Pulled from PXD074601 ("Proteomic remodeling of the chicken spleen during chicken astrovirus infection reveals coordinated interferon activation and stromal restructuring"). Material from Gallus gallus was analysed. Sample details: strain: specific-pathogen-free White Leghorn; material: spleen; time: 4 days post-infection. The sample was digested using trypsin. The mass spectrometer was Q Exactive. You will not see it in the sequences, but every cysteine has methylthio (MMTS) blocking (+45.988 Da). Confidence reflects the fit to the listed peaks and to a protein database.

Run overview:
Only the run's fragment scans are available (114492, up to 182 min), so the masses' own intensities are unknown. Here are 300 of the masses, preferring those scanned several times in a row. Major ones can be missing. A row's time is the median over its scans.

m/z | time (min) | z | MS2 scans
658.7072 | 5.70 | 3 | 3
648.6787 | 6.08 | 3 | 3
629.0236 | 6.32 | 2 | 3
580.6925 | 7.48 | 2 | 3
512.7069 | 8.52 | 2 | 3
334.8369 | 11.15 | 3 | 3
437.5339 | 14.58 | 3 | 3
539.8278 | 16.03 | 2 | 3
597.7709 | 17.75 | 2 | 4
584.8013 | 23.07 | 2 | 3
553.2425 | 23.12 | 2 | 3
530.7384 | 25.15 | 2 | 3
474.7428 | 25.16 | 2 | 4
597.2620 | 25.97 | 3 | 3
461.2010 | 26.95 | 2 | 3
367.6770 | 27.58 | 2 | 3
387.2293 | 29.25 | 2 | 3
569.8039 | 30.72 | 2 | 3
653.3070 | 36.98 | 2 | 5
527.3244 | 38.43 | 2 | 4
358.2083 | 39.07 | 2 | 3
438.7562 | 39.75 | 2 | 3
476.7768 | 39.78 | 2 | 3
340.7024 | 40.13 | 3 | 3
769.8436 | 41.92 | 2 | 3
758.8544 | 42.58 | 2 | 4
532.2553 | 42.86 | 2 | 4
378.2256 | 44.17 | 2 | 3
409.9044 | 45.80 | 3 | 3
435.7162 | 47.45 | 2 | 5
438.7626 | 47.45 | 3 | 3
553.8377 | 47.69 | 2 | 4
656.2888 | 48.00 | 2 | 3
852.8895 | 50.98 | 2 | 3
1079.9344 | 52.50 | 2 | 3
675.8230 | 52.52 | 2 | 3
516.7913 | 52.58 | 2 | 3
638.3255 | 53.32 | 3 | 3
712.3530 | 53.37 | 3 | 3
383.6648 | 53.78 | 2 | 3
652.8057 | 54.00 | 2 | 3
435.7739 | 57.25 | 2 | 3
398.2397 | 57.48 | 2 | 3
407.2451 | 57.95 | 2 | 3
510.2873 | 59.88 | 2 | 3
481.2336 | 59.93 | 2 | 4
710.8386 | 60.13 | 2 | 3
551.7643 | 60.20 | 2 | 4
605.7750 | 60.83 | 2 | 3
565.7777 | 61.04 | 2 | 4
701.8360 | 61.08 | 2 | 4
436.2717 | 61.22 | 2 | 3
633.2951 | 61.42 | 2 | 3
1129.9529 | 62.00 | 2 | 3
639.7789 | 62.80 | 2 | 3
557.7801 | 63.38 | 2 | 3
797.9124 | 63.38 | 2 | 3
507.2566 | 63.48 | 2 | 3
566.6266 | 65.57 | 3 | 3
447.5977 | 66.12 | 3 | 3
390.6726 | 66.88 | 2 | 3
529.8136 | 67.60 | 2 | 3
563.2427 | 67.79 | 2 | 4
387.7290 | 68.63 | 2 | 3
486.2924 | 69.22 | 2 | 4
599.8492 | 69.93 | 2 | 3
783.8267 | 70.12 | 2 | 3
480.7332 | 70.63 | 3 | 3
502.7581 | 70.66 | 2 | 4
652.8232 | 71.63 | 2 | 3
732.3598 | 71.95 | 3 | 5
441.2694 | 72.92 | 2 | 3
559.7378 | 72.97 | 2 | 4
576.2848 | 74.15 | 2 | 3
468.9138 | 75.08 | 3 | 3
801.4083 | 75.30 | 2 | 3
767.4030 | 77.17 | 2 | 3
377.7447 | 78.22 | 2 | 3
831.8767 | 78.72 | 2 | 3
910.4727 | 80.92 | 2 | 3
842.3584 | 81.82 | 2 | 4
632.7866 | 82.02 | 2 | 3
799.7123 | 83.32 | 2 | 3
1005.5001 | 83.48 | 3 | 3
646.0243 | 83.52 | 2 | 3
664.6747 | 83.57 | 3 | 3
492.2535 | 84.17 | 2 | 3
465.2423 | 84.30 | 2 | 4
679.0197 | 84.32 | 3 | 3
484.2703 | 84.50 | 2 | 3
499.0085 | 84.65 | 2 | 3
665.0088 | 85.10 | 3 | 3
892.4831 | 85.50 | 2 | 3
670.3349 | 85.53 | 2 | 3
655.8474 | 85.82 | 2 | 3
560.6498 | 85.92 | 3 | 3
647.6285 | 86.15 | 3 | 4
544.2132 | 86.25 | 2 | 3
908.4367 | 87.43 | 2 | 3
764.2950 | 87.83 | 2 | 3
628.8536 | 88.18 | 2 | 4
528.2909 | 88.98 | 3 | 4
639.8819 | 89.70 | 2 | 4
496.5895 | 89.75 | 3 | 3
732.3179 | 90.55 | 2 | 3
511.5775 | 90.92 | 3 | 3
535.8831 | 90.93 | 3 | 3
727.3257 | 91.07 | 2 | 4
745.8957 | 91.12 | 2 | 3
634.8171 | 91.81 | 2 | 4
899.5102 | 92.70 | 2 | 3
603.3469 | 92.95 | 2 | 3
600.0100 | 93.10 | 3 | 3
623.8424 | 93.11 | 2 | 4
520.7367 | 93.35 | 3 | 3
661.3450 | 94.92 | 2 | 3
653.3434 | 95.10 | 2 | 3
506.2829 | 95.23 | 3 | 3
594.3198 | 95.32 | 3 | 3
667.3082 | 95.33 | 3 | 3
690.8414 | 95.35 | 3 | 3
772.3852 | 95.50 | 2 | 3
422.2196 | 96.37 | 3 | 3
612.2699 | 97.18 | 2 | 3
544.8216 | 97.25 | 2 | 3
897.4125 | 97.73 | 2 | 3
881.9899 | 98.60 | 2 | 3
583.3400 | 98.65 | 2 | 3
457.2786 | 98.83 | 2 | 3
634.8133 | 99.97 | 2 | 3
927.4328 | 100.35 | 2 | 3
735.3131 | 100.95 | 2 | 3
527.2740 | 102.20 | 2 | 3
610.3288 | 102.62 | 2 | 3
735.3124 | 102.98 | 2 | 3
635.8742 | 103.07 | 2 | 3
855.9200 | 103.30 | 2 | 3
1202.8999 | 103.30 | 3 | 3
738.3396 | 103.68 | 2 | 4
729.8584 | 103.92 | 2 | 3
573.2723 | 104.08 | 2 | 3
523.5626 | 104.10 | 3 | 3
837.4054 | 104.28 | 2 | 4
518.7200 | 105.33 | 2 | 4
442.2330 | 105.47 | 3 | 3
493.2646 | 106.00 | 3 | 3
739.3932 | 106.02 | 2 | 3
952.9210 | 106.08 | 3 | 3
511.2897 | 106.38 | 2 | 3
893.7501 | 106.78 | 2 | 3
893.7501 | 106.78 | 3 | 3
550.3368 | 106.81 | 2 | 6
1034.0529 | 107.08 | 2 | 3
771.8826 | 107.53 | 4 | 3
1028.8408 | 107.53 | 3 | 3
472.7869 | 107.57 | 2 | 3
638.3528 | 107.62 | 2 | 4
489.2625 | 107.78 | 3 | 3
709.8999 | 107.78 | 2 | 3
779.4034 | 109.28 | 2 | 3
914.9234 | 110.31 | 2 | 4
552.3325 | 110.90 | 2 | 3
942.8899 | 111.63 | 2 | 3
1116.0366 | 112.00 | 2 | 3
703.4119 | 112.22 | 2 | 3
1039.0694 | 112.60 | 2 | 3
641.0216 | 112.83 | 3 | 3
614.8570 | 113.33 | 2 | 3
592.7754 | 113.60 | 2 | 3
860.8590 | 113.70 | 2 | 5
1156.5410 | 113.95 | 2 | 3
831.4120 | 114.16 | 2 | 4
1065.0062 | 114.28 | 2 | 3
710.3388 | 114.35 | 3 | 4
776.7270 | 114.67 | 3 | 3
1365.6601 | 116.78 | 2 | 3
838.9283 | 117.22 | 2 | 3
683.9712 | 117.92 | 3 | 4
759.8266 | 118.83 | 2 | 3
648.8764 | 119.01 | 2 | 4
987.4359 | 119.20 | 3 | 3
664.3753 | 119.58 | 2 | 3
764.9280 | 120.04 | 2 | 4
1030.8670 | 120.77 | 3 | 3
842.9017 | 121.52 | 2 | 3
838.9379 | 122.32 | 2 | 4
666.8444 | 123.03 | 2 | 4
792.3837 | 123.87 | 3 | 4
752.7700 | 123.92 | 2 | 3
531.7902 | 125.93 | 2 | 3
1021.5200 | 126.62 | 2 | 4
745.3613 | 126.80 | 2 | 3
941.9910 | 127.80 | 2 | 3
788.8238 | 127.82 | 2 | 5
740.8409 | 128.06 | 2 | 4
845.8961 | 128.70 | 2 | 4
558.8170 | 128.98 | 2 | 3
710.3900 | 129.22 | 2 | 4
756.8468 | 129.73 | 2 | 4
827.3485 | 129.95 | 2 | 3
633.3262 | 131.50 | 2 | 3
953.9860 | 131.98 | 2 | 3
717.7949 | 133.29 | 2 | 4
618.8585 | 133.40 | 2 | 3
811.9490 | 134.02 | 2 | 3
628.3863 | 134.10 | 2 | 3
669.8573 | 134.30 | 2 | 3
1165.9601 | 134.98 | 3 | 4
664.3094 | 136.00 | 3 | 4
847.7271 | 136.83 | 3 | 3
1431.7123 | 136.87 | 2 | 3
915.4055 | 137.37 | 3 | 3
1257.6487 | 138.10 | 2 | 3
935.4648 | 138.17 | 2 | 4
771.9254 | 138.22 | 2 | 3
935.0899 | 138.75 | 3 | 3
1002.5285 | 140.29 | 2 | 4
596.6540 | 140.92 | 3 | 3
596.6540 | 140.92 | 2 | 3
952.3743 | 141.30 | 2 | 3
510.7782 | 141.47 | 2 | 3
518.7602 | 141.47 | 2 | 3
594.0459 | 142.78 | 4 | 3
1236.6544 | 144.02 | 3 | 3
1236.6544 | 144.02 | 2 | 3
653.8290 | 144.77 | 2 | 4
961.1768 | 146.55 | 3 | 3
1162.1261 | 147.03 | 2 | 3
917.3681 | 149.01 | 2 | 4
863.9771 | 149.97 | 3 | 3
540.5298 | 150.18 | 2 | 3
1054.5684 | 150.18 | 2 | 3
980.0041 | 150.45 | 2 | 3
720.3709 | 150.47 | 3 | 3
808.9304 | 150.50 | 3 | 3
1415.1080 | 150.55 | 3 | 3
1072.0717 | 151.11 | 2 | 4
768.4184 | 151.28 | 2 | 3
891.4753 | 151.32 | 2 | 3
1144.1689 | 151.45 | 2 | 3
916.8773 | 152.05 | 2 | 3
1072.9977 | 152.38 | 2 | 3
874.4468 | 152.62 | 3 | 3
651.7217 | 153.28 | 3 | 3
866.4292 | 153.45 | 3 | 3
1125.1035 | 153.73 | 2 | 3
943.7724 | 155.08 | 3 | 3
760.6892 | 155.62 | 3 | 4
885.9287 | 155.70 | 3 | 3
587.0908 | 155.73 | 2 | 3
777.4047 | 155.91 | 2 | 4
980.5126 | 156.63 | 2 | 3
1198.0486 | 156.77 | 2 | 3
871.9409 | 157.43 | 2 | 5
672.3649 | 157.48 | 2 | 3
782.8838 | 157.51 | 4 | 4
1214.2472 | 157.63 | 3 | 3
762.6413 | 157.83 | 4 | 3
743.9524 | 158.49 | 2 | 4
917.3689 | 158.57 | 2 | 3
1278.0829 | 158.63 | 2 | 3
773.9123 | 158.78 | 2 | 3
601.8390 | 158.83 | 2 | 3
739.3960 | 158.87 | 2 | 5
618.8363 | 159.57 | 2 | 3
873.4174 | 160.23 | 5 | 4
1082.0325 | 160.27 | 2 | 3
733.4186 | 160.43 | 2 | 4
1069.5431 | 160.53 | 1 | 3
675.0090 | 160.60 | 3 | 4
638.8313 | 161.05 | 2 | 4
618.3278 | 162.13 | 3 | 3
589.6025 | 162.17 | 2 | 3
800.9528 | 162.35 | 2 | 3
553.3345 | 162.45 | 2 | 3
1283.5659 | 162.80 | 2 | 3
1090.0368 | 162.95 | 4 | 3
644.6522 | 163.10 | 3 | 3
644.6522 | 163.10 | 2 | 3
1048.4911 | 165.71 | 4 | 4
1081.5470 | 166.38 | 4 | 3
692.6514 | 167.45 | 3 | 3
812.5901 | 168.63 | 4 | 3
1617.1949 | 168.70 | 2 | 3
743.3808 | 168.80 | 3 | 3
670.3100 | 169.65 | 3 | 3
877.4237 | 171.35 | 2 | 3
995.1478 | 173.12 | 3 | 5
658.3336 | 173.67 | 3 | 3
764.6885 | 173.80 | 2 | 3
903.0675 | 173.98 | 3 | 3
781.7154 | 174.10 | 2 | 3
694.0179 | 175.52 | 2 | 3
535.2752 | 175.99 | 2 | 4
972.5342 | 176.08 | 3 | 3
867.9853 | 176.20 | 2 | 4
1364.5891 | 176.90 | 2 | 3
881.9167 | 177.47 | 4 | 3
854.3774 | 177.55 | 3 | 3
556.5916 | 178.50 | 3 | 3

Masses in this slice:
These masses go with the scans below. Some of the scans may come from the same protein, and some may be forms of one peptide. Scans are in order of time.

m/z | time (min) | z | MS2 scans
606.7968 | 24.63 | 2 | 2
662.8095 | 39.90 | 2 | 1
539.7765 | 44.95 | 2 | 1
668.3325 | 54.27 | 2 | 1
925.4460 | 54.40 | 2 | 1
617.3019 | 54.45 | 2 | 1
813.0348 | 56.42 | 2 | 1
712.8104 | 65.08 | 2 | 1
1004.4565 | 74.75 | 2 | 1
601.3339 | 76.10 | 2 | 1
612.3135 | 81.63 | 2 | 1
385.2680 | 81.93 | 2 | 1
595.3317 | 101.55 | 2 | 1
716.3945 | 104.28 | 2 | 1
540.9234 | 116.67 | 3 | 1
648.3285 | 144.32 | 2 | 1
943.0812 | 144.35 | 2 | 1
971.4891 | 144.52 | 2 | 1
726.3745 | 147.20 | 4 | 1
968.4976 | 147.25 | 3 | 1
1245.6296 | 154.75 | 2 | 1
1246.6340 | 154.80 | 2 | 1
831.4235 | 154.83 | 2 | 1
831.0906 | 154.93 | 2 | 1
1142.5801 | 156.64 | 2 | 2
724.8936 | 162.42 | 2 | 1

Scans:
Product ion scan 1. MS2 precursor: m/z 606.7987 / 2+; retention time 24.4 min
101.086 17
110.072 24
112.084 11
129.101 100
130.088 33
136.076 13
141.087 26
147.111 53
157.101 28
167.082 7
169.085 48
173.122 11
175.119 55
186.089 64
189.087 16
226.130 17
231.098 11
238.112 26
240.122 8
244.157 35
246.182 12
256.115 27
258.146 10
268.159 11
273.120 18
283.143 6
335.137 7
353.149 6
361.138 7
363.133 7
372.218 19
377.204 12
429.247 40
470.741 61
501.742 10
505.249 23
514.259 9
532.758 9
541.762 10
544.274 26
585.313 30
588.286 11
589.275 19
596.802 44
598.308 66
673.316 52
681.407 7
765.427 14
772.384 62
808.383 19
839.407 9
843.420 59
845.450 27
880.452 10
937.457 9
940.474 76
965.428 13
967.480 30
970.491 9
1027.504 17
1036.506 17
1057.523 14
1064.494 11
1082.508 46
Proposed peptide: ANSPAVEDGPGAK
Confidence in the match: secure
Fragment matches:
147.11: y1
429.25: y5
544.27: y6
673.32: y7
772.38: y8
843.42: y9
940.47: y10
470.74: y10(2+)
1027.50: y11
514.26: y11(2+)
186.09: b2
273.12: b3
129.10: y1-H2O
130.09: y1-NH3
258.15: y3-NH3
505.25: y11-H2O(2+)
353.15: b4-NH3
283.14: internal GPGA

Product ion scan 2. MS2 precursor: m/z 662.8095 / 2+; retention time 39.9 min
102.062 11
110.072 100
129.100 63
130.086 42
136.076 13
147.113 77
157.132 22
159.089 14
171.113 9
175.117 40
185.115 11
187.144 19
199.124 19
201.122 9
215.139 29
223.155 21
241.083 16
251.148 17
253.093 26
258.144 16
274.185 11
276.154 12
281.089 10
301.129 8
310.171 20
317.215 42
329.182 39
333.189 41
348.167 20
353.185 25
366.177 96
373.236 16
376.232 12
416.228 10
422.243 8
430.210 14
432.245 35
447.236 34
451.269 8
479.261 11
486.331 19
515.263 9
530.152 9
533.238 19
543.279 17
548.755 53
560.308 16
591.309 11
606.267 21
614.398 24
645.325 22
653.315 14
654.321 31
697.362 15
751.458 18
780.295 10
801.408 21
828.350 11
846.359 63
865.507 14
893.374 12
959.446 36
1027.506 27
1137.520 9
Proposed peptide: IDHICHQN(+0.98)GIK
Confidence in the match: secure
Fragment matches:
147.11: y1
317.22: y3
432.25: y4
560.31: y5
697.36: y6
846.36: y7
959.45: y8
548.76: y9(2+)
606.27: y10(2+)
366.18: b3
479.26: b4
893.37: b7
130.09: y1-NH3
543.28: y5-NH3
348.17: b3-H2O
201.12: a2
451.27: a4
171.11: internal GI
223.16: internal HI-CO
251.15: internal HI
253.09: internal DH
530.15: internal CHQN(+0.98)
110.07: H immonium

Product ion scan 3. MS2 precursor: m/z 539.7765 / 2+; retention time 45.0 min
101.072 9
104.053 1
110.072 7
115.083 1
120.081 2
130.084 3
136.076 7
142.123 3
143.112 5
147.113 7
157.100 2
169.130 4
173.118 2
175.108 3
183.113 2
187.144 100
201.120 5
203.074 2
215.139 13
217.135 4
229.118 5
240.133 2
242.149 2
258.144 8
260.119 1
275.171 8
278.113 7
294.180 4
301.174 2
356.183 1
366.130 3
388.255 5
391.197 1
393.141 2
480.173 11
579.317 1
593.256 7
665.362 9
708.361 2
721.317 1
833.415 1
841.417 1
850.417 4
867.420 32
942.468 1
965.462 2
Proposed peptide: LDAAETTMVK
Confidence in the match: probable
Fragment matches:
147.11: y1
579.32: y5
708.36: y6
965.46: y9
229.12: b2
130.08: y1-NH3
833.42: y8-NH3
104.05: M immonium

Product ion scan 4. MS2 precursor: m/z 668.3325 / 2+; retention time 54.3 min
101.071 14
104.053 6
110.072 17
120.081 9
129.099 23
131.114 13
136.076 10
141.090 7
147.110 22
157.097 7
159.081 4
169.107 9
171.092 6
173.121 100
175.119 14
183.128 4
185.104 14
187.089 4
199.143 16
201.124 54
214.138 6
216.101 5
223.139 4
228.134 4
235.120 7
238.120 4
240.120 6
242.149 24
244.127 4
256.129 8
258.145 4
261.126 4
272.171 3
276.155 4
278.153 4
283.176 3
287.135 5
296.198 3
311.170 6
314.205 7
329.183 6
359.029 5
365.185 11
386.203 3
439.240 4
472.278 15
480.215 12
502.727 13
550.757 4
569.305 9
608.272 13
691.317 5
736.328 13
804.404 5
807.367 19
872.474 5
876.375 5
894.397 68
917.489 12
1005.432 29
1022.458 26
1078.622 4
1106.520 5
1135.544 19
Proposed peptide: SIIQSAQQDSMK
Confidence in the match: secure
Fragment matches:
147.11: y1
278.15: y2
365.19: y3
480.22: y4
608.27: y5
736.33: y6
807.37: y7
894.40: y8
1022.46: y9
1135.54: y10
201.12: b2
314.21: b3
261.13: y2-NH3
1005.43: y9-NH3
502.73: y9-H2O(2+)
296.20: b3-H2O
242.15: internal IQ
287.14: internal QSA
311.17: internal IQS-H2O
329.18: internal IQS
101.07: Q immonium
104.05: M immonium

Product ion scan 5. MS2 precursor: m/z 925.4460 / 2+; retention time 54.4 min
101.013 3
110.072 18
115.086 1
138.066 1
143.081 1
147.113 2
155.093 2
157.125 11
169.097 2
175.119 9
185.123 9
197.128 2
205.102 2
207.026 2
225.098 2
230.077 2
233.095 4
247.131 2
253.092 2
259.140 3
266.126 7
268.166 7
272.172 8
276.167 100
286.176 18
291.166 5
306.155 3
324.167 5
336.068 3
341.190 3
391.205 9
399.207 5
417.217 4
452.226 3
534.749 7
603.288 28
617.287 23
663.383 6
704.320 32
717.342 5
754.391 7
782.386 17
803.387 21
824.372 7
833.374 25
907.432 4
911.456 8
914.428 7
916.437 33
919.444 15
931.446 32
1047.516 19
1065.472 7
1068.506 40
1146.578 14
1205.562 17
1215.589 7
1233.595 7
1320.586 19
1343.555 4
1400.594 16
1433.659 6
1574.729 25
Proposed peptide: ALTMLDHHQVSPEDTR
Confidence in the match: secure
Fragment matches:
175.12: y1
276.17: y2
617.29: y5
704.32: y6
803.39: y7
931.45: y8
1068.51: y9
1205.56: y10
603.29: y10(2+)
1320.59: y11
1433.66: y12
717.34: y12(2+)
286.18: b3
417.22: b4
782.39: b7
919.44: b8
1047.52: b9
1146.58: b10
1233.60: b11
1574.73: b14
259.14: y2-NH3
914.43: y8-NH3
824.37: y14-H2O(2+)
268.17: b3-H2O
399.21: b4-H2O
1215.59: b11-H2O
754.39: a7
916.44: precursor-H2O(2+)
205.10: internal TM-CO
225.10: internal DH-CO
233.10: internal TM
253.09: internal DH
266.13: internal HQ
452.23: internal HQVS
110.07: H immonium

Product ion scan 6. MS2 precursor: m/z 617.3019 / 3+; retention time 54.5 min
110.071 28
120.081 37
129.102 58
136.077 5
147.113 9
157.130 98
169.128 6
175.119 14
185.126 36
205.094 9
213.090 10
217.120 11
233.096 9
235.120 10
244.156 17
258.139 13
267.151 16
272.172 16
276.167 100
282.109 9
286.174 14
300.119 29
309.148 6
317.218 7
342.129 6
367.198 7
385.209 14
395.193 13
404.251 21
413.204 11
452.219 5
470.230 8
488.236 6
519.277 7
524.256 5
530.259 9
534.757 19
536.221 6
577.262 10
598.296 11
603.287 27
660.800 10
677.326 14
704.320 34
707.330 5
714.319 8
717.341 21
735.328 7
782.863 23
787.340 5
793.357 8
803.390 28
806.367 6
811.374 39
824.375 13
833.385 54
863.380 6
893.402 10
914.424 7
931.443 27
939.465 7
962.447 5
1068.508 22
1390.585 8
The same neutral mass as scan 5, at another charge and at about the same time. Shared peaks include scan 5's y1, y2, y6, y7, y8, y9, y10(2+) and y12(2+).
Proposed peptide: ALTMLDHHQVSPEDTR
Confidence in the match: secure
Fragment matches:
175.12: y1
276.17: y2
309.15: y5(2+)
704.32: y6
803.39: y7
931.44: y8
1068.51: y9
534.76: y9(2+)
603.29: y10(2+)
660.80: y11(2+)
717.34: y12(2+)
782.86: y13(2+)
833.39: y14(2+)
185.13: b2
286.17: b3
524.26: b9(2+)
914.42: y8-NH3
824.38: y14-H2O(2+)
233.10: internal TM
342.13: internal PED
413.20: internal VSPE
110.07: H immonium

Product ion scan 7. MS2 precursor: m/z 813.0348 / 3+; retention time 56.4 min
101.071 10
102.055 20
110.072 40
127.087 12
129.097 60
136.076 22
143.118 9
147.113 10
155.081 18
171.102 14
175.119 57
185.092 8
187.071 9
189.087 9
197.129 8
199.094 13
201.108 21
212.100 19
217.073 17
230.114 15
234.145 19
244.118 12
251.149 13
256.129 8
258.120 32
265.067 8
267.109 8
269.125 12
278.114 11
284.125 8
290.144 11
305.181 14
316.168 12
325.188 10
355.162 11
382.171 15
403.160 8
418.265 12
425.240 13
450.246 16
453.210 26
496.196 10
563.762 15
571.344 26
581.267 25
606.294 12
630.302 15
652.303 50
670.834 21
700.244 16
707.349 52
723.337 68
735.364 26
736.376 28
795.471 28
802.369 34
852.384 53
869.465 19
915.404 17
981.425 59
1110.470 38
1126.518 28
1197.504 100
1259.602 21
Proposed peptide: VEKEEGEGGPGGISEEEAAQYDR as its M+1 isotope
Confidence in the match: secure
Fragment matches:
175.12: y1
290.14: y2
453.21: y3
581.27: y4
652.30: y5
723.34: y6
852.38: y7
981.43: y8
1110.47: y9
1197.50: y10
915.40: b9
563.76: b12(2+)
269.13: internal GGPG
325.19: internal PGGI
101.07: Q immonium
102.06: E immonium
136.08: Y immonium

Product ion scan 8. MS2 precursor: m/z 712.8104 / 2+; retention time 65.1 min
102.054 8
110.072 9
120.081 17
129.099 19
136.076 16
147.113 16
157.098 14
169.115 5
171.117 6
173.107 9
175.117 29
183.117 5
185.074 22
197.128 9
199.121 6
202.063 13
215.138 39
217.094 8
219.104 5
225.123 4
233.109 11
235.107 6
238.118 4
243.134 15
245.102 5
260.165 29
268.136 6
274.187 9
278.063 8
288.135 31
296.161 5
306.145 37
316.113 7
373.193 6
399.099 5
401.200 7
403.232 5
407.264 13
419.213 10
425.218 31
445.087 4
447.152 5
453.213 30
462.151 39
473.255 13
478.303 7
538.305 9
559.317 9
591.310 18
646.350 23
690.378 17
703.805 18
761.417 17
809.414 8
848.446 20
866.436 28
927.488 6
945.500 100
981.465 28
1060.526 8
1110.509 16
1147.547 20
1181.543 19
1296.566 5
Proposed peptide: QCSDPSAVESLSR
Confidence in the match: secure
Fragment matches:
175.12: y1
591.31: y5
690.38: y6
761.42: y7
848.45: y8
945.50: y9
473.26: y9(2+)
1060.53: y10
1147.55: y11
1296.57: y12
278.06: b2
927.49: y9-H2O
703.81: precursor-H2O(2+)
102.05: E immonium
Probable second peptide in the scan: ELAEDGYSGVEVR/2 at m/z 712.34, with b2 243.13, y2 274.19, y3 403.23, y5 559.32, y6 646.35, y7 809.41, y8 866.44, y9 981.47, y10 1110.51, y11 1181.54

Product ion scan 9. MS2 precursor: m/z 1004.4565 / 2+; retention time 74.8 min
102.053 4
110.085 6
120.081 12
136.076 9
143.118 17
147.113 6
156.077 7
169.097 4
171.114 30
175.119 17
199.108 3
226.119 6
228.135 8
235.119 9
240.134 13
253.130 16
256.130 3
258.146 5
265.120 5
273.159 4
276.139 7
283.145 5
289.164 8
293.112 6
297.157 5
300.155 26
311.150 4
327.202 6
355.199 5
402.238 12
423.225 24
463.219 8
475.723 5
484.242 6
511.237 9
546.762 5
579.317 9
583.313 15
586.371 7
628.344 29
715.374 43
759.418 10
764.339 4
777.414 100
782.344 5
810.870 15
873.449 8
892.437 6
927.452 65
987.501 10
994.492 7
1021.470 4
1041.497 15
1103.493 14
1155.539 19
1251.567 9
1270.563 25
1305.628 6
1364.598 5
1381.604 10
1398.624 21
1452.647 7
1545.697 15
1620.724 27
Proposed peptide: AVEYFQDNNPDSPELNR
Confidence in the match: secure
Fragment matches:
175.12: y1
289.16: y2
628.34: y5
715.37: y6
927.45: y8
1041.50: y9
1155.54: y10
1270.56: y11
1398.62: y12
1545.70: y13
171.11: b2
300.16: b3
463.22: b4
1381.60: y12-NH3
764.34: y13-H2O(2+)
143.12: a2
228.14: internal LN
265.12: internal EY-CO
293.11: internal EY
120.08: F immonium
136.08: Y immonium

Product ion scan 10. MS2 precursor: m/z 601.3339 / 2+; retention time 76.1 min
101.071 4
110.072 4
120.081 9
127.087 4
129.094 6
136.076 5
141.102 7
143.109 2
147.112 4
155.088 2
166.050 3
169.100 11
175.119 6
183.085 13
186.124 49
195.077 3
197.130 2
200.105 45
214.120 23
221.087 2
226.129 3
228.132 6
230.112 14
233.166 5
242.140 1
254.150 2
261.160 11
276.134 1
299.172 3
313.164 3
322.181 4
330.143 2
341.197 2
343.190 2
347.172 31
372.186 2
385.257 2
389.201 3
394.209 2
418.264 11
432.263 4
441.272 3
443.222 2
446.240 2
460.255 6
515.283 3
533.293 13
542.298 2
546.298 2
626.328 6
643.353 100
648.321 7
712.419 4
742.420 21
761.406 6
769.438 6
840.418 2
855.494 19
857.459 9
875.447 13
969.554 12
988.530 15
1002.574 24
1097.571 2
Proposed peptide: AQFLVPAGSVGR
Confidence in the match: probable
Fragment matches:
175.12: y1
546.30: y6
643.35: y7
322.18: y7(2+)
742.42: y8
1002.57: y10
200.11: b2
347.17: b3
460.26: b4
626.33: y7-NH3
330.14: b3-NH3
542.30: b5-NH3
432.26: a4
197.13: internal VP
233.17: internal FL-CO
261.16: internal FL
276.13: internal QF
101.07: Q immonium
120.08: F immonium

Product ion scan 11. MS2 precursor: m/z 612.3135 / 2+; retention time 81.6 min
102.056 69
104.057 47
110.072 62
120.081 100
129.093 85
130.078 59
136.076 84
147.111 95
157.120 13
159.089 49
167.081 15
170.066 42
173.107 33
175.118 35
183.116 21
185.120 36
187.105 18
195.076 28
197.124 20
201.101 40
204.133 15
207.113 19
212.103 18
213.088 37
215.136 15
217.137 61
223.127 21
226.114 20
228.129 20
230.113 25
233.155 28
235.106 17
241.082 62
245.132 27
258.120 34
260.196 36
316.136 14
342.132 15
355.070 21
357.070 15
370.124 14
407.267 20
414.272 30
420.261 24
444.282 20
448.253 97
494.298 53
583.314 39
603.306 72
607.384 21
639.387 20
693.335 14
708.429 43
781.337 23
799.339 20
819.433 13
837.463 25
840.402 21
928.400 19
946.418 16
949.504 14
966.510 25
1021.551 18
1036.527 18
Proposed peptide: QEEETLSFIK
Confidence in the match: secure
Fragment matches:
147.11: y1
260.20: y2
407.27: y3
494.30: y4
607.38: y5
708.43: y6
837.46: y7
966.51: y8
949.50: y8-NH3
241.08: b2-NH3
370.12: b3-NH3
799.34: b7-H2O
946.42: b8-H2O
230.11: a2
603.31: precursor-H2O(2+)
102.06: E immonium
120.08: F immonium

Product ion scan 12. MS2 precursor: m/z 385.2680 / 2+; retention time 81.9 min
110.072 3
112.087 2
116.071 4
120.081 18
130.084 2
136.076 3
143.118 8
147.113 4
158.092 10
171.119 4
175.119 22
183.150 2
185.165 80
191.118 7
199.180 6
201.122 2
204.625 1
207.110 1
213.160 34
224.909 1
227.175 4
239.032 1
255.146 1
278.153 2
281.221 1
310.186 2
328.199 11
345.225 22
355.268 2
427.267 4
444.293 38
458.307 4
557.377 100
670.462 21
Proposed peptide: VLLVGLR
Confidence in the match: probable
Competing matches: VILVGLR (outside chance)
I/L variants: identical fragment masses.
Fragment matches, assuming the first:
175.12: y1
345.23: y3
444.29: y4
557.38: y5
670.46: y6
213.16: b2
158.09: y1-NH3
328.20: y3-NH3
427.27: y4-NH3
185.17: a2
199.18: internal LL-CO
227.18: internal LL
112.09: R-NH3 immonium

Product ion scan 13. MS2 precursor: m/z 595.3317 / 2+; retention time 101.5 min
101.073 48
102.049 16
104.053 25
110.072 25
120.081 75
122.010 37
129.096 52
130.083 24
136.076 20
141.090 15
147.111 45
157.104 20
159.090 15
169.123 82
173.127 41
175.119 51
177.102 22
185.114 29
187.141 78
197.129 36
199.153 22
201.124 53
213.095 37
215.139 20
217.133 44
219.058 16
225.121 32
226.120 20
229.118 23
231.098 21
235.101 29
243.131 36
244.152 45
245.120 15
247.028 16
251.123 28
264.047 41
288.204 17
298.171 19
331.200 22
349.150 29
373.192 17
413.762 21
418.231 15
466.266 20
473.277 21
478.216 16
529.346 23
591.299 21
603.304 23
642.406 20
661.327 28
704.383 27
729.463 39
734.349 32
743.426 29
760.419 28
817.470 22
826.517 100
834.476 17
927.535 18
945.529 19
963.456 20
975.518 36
Proposed peptide: LMQLLLESDK
Confidence in the match: probable
Fragment matches:
147.11: y1
478.22: y4
591.30: y5
704.38: y6
817.47: y7
945.53: y8
373.19: b3
101.07: Q immonium
104.05: M immonium

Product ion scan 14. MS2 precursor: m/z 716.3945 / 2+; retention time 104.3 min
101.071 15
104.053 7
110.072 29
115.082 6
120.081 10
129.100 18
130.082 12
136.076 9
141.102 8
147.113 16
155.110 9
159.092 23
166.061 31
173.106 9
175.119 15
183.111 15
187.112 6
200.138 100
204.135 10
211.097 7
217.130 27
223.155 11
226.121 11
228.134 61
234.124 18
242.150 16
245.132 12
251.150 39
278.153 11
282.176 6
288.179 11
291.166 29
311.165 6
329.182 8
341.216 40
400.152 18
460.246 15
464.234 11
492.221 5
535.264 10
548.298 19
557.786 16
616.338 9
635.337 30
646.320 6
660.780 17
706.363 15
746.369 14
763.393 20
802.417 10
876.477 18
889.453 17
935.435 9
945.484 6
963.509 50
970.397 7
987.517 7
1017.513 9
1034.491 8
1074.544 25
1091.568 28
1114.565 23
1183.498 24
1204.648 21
Proposed peptide: NLLQSLQSSGISGK
Confidence in the match: secure
Fragment matches:
147.11: y1
204.14: y2
291.17: y3
548.30: y6
635.34: y7
763.39: y8
876.48: y9
963.51: y10
1091.57: y11
1204.65: y12
228.13: b2
341.22: b3
746.37: y8-NH3
1074.54: y11-NH3
200.14: a2
242.15: internal LQ
329.18: internal LQS
101.07: Q immonium

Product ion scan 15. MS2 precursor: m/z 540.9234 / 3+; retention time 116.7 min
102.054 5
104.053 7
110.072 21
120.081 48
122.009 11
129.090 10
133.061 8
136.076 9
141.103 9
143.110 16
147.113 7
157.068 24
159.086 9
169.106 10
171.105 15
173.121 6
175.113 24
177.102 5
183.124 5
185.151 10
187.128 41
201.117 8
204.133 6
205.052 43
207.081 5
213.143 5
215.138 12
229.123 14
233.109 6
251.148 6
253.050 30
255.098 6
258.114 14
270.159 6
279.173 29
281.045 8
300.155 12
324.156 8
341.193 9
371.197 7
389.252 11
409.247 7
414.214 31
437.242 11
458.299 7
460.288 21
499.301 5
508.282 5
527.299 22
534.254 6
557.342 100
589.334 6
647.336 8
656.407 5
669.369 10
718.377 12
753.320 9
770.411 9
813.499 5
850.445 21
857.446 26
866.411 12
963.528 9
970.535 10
Proposed peptide: CMLDAALSTLNTHGK
Confidence in the match: secure
Fragment matches:
147.11: y1
204.13: y2
341.19: y3
669.37: y6
770.41: y7
857.45: y8
970.54: y9
281.05: b2
122.01: a1
253.05: a2
104.05: M immonium
110.07: H immonium

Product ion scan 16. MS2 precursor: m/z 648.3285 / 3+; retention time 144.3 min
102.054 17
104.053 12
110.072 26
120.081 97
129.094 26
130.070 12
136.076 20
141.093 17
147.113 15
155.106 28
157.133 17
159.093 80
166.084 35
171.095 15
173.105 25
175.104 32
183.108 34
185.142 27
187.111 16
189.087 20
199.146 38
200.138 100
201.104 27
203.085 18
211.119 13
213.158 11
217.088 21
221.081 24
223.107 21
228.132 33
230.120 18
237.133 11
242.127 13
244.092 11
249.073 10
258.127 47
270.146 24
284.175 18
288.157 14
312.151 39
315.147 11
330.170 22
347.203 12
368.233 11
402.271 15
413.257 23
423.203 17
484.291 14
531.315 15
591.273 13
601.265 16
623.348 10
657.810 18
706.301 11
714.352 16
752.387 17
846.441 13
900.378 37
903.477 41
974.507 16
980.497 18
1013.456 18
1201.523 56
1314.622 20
Proposed peptide: NISTVLLGMLGHDEDATR as its M+1 isotope
Confidence in the match: secure
Fragment matches:
347.20: y3
591.27: y5
706.30: y6
900.38: y8
1013.46: y9
1201.52: y11
601.27: y11(2+)
1314.62: y12
657.81: y12(2+)
714.35: y13(2+)
228.13: b2
223.11: y4-NH3(2+)
200.14: a2
270.15: internal STV-H2O
288.16: internal STV
102.05: E immonium
104.05: M immonium
110.07: H immonium

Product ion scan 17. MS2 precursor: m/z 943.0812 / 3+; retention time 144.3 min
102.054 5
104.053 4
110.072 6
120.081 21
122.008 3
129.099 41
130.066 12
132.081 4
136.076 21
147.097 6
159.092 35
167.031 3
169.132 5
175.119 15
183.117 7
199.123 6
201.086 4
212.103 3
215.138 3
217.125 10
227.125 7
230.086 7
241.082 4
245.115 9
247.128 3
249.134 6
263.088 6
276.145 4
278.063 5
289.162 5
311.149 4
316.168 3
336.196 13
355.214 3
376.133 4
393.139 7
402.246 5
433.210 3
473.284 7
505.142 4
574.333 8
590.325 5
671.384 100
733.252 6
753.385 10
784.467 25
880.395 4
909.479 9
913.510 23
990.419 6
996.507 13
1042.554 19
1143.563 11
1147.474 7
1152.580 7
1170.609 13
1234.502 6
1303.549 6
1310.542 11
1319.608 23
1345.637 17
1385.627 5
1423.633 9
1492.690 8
Proposed peptide: LMKPECELDESWCQEELPTALNR as its M+1 isotope
Confidence in the match: secure
Fragment matches:
175.12: y1
289.16: y2
402.25: y3
473.28: y4
574.33: y5
671.38: y6
336.20: y6(2+)
784.47: y7
913.51: y8
1042.55: y9
1170.61: y10
1319.61: y11
227.13: b2-H2O
355.21: b3-H2O
1303.55: b11-H2O
278.06: internal CQ
505.14: internal PECE
733.25: internal PECELD
102.05: E immonium
104.05: M immonium
159.09: W immonium

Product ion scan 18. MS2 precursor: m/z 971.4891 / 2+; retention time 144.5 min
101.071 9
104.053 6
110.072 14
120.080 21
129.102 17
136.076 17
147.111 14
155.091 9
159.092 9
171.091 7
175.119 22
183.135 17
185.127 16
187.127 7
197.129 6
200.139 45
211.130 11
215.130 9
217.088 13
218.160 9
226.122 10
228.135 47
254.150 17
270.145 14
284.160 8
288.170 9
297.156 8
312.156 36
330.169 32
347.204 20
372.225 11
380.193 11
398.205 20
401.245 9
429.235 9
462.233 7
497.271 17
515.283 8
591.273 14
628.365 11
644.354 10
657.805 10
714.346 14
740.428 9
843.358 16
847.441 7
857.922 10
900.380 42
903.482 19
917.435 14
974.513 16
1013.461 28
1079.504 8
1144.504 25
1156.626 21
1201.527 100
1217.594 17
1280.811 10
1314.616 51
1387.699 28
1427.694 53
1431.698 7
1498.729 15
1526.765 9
Proposed peptide: NISTVLLGMLGHDEDATR
Confidence in the match: secure
Fragment matches:
175.12: y1
347.20: y3
462.23: y4
591.27: y5
843.36: y7
900.38: y8
1013.46: y9
1144.50: y10
1201.53: y11
1314.62: y12
657.81: y12(2+)
1427.69: y13
714.35: y13(2+)
1526.77: y14
857.92: y16(2+)
228.14: b2
515.28: b5
628.37: b6
297.16: b3-H2O
398.21: b4-H2O
497.27: b5-H2O
200.14: a2
104.05: M immonium
110.07: H immonium

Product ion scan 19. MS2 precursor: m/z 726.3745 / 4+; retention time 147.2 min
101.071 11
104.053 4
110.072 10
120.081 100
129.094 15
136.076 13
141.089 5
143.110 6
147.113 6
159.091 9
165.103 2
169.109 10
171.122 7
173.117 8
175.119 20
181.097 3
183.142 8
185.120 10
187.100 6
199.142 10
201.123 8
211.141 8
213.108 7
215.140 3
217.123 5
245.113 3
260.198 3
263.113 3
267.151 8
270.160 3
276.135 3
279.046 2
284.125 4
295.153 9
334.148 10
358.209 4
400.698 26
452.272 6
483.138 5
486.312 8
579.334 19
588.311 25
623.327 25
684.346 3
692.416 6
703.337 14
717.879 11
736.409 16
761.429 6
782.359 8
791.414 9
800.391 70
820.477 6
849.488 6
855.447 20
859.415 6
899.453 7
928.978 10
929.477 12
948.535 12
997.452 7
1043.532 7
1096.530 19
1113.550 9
Proposed peptide: LSEHLDSSQVKPLFQFFVPDALNDR
Confidence in the match: secure
Fragment matches:
175.12: y1
588.31: y5
703.34: y6
800.39: y7
400.70: y7(2+)
899.45: y8
201.12: b2
782.36: b7
997.45: b9
1096.53: b10
717.88: b13(2+)
791.41: b14(2+)
855.45: b15(2+)
928.98: b16(2+)
1043.53: b18-NH3(2+)
276.14: internal FQ
284.13: internal PDA
101.07: Q immonium
110.07: H immonium
120.08: F immonium
929.48: b16(2+) iso1

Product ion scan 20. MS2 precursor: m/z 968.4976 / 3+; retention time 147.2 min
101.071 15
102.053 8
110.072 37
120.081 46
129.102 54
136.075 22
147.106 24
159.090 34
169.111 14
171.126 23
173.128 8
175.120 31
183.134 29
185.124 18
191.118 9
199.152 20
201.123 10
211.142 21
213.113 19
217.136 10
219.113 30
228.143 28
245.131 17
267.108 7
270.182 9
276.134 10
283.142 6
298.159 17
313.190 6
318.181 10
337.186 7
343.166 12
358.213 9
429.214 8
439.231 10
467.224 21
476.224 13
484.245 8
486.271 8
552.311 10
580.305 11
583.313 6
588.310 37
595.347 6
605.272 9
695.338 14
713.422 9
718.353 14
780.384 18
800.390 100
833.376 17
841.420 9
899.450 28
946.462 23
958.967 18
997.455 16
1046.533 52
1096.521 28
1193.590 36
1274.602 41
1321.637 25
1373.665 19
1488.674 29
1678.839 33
Proposed peptide: LSEHLDSSQVKPLFQFFVPDALNDR as its M+1 isotope
Confidence in the match: secure
Fragment matches:
175.12: y1
588.31: y5
800.39: y7
899.45: y8
1046.53: y9
1193.59: y10
1321.64: y11
1678.84: y14
201.12: b2
467.22: b4
580.31: b5
695.34: b6
997.46: b9
1096.52: b10
343.17: y6-H2O(2+)
173.13: a2
439.23: a4
552.31: a5
211.14: internal PL
267.11: internal EH
276.13: internal FQ
358.21: internal PLF
486.27: internal PLFQ
101.07: Q immonium
110.07: H immonium
120.08: F immonium

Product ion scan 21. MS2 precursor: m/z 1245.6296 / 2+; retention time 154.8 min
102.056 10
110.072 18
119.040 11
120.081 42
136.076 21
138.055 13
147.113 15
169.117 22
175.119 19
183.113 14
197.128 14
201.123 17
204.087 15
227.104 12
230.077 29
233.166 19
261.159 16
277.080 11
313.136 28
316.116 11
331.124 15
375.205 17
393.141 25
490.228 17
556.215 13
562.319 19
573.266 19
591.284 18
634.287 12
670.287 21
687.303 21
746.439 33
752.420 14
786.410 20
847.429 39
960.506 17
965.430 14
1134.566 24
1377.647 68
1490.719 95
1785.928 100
Proposed peptide: LFNDTNPVVLNESWDALNSITK
Confidence in the match: secure
Fragment matches:
147.11: y1
562.32: y5
746.44: y7
1134.57: y10
1377.65: y12
1490.72: y13
1785.93: y16
261.16: b2
375.21: b3
490.23: b4
591.28: b5
786.41: y14-H2O(2+)
573.27: b5-H2O
687.30: b6-H2O
233.17: a2
183.11: internal SI-H2O
197.13: internal PV
201.12: internal SI
230.08: internal ND
331.12: internal NDT
102.06: E immonium
120.08: F immonium

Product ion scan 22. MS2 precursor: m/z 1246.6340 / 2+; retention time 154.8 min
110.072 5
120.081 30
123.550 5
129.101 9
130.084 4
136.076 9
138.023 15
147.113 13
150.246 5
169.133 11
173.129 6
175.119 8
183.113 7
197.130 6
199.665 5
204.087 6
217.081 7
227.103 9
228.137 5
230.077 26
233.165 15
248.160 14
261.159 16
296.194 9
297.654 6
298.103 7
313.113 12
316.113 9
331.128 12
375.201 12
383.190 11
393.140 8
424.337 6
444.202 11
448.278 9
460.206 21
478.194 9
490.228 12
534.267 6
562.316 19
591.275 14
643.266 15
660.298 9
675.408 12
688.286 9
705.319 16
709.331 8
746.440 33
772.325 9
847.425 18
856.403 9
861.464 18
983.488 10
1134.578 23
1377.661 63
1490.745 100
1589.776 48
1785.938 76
Proposed peptide: LFNDTNPVVLNESWDALNSITK as its M+2 isotope
Confidence in the match: secure
Fragment matches:
147.11: y1
248.16: y2
448.28: y4
562.32: y5
675.41: y6
746.44: y7
861.46: y8
1134.58: y10
1377.66: y12
1490.75: y13
1785.94: y16
261.16: b2
375.20: b3
490.23: b4
591.28: b5
705.32: b6
129.10: y1-H2O
130.08: y1-NH3
688.29: b6-NH3
983.49: b9-NH3
233.17: a2
169.13: internal PV-CO
197.13: internal PV
217.08: internal DT
230.08: internal ND
296.19: internal PVV
478.19: internal FNDT
120.08: F immonium

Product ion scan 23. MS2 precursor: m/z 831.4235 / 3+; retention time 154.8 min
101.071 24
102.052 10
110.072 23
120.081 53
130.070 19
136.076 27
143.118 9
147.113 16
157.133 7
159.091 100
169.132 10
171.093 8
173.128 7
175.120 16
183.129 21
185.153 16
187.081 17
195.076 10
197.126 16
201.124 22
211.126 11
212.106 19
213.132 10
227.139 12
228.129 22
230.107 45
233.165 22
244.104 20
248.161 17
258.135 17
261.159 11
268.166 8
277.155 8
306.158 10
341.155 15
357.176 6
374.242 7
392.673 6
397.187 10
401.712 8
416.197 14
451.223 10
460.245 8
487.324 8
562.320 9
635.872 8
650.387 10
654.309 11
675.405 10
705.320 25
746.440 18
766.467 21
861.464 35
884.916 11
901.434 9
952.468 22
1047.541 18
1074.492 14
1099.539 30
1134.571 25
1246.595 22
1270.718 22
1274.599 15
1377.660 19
Proposed peptide: LFNDTNPVVLNESWDALNSITK as its M+2 isotope
Confidence in the match: secure
Fragment matches:
147.11: y1
248.16: y2
562.32: y5
675.41: y6
746.44: y7
861.46: y8
1047.54: y9
1134.57: y10
1377.66: y12
261.16: b2
705.32: b6
901.43: b8
1246.60: y11-NH3
233.17: a2
357.18: internal LNE
120.08: F immonium
159.09: W immonium

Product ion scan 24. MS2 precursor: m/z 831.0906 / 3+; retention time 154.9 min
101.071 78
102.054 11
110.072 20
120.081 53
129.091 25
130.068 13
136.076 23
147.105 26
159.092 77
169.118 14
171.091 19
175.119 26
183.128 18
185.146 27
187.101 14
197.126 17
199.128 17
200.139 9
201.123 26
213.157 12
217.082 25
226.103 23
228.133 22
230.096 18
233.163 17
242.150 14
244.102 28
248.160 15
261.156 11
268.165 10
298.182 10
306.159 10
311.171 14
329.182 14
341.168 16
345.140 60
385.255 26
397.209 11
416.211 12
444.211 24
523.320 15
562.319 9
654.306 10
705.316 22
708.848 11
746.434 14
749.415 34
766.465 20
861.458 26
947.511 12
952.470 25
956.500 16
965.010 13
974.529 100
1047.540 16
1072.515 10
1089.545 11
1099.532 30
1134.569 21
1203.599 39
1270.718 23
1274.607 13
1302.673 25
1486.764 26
Proposed peptide: LFNDTNPVVLNESWDALNSITK as its M+1 isotope
Confidence in the match: probable
Fragment matches:
248.16: y2
562.32: y5
746.43: y7
861.46: y8
1047.54: y9
1134.57: y10
261.16: b2
705.32: b6
233.16: a2
102.05: E immonium
120.08: F immonium
159.09: W immonium

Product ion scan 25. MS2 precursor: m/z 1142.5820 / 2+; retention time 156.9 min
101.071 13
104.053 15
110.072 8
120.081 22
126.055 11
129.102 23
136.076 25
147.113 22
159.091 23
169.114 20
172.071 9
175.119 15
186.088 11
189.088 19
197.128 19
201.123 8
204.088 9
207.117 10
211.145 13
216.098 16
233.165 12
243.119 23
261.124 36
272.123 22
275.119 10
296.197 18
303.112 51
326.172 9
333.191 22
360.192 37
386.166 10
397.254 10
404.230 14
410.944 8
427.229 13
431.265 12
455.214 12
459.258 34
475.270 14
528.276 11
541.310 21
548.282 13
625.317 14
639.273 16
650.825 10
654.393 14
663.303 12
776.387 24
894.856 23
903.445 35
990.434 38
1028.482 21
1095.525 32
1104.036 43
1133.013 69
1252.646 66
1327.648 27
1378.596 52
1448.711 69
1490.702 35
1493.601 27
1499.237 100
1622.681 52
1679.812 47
Proposed peptide: not identified

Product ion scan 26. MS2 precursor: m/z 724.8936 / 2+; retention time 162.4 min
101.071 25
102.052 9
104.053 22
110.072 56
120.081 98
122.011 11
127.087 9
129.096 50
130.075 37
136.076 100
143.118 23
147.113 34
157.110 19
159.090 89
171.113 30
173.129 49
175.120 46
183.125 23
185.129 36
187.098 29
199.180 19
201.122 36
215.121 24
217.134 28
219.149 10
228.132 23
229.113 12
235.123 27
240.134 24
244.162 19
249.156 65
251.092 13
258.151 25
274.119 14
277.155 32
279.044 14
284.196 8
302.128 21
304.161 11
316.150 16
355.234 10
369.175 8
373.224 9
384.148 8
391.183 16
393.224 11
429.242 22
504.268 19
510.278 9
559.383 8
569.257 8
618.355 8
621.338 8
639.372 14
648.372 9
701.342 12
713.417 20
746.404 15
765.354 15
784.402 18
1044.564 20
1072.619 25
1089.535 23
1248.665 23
Proposed peptide: LSGFWQLILDEK
Confidence in the match: probable
Fragment matches:
147.11: y1
391.18: y3
504.27: y4
1044.56: y8
1248.67: y10
201.12: b2
713.42: y6-NH3
240.13: b3-H2O
701.34: b6-H2O
173.13: a2
355.23: internal QLI
101.07: Q immonium
120.08: F immonium
159.09: W immonium

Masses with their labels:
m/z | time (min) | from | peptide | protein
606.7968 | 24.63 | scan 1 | ANSPAVEDGPGAK | CCDC9
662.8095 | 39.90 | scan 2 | IDHICHQN(+0.98)GIK | CCDC9
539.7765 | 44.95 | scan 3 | LDAAETTMVK | CCDC9
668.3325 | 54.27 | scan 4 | SIIQSAQQDSMK | GCN1
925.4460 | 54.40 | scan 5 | ALTMLDHHQVSPEDTR | CCDC9
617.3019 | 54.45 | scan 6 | ALTMLDHHQVSPEDTR | CCDC9
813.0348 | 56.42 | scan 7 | VEKEEGEGGPGGISEEEAAQYDR as its M+1 isotope | CCDC9
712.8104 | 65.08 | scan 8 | QCSDPSAVESLSR | GCN1
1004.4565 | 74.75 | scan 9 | AVEYFQDNNPDSPELNR | EXOC7
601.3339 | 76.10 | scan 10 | AQFLVPAGSVGR | CCDC9
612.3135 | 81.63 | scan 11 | QEEETLSFIK | EXOC7
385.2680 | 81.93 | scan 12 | VLLVGLR | CCDC9
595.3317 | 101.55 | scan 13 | LMQLLLESDK | GCN1
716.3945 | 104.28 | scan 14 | NLLQSLQSSGISGK | GCN1
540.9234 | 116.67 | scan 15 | CMLDAALSTLNTHGK | GCN1
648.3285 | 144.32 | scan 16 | NISTVLLGMLGHDEDATR as its M+1 isotope | GCN1
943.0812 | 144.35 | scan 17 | LMKPECELDESWCQEELPTALNR as its M+1 isotope | GCN1
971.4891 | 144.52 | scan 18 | NISTVLLGMLGHDEDATR | GCN1
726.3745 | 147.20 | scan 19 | LSEHLDSSQVKPLFQFFVPDALNDR | GCN1
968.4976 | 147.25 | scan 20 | LSEHLDSSQVKPLFQFFVPDALNDR as its M+1 isotope | GCN1
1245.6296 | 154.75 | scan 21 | LFNDTNPVVLNESWDALNSITK | GCN1
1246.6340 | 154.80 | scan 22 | LFNDTNPVVLNESWDALNSITK as its M+2 isotope | GCN1
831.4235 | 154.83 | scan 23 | LFNDTNPVVLNESWDALNSITK as its M+2 isotope | GCN1
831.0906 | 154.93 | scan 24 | LFNDTNPVVLNESWDALNSITK as its M+1 isotope | GCN1
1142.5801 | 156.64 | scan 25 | unassigned | -
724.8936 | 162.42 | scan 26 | LSGFWQLILDEK | GCN1

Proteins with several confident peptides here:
- Scans 1, 2, 3, 5, 6, 7, 10 and 12: 7 peptides of SUMO-activating enzyme subunit 1 (CCDC9, A0A8V0Y3F7). These scans cover residues 2-24, 42-48, 65-92, 145-155, 187-199 and 203-212 of its 488 residues.
- Scans 4, 8, 13, 14, 15, 16, 17, 18, 19, 20, 21, 22, 23, 24 and 26: 10 peptides of GCN1 activator of EIF2AK4 (GCN1, A0A8V0ZCN4). These scans cover residues 88-101, 328-340, 510-521, 777-788, 927-949, 1244-1268, 1275-1289, 1381-1390, 2200-2221 and 2426-2443 of its 2670 residues.
- Scans 9 and 11: 2 peptides of Exocyst complex component 7 (EXOC7, A0A1D5PP34). These scans cover residues 96-105 and 198-214 of its 787 residues.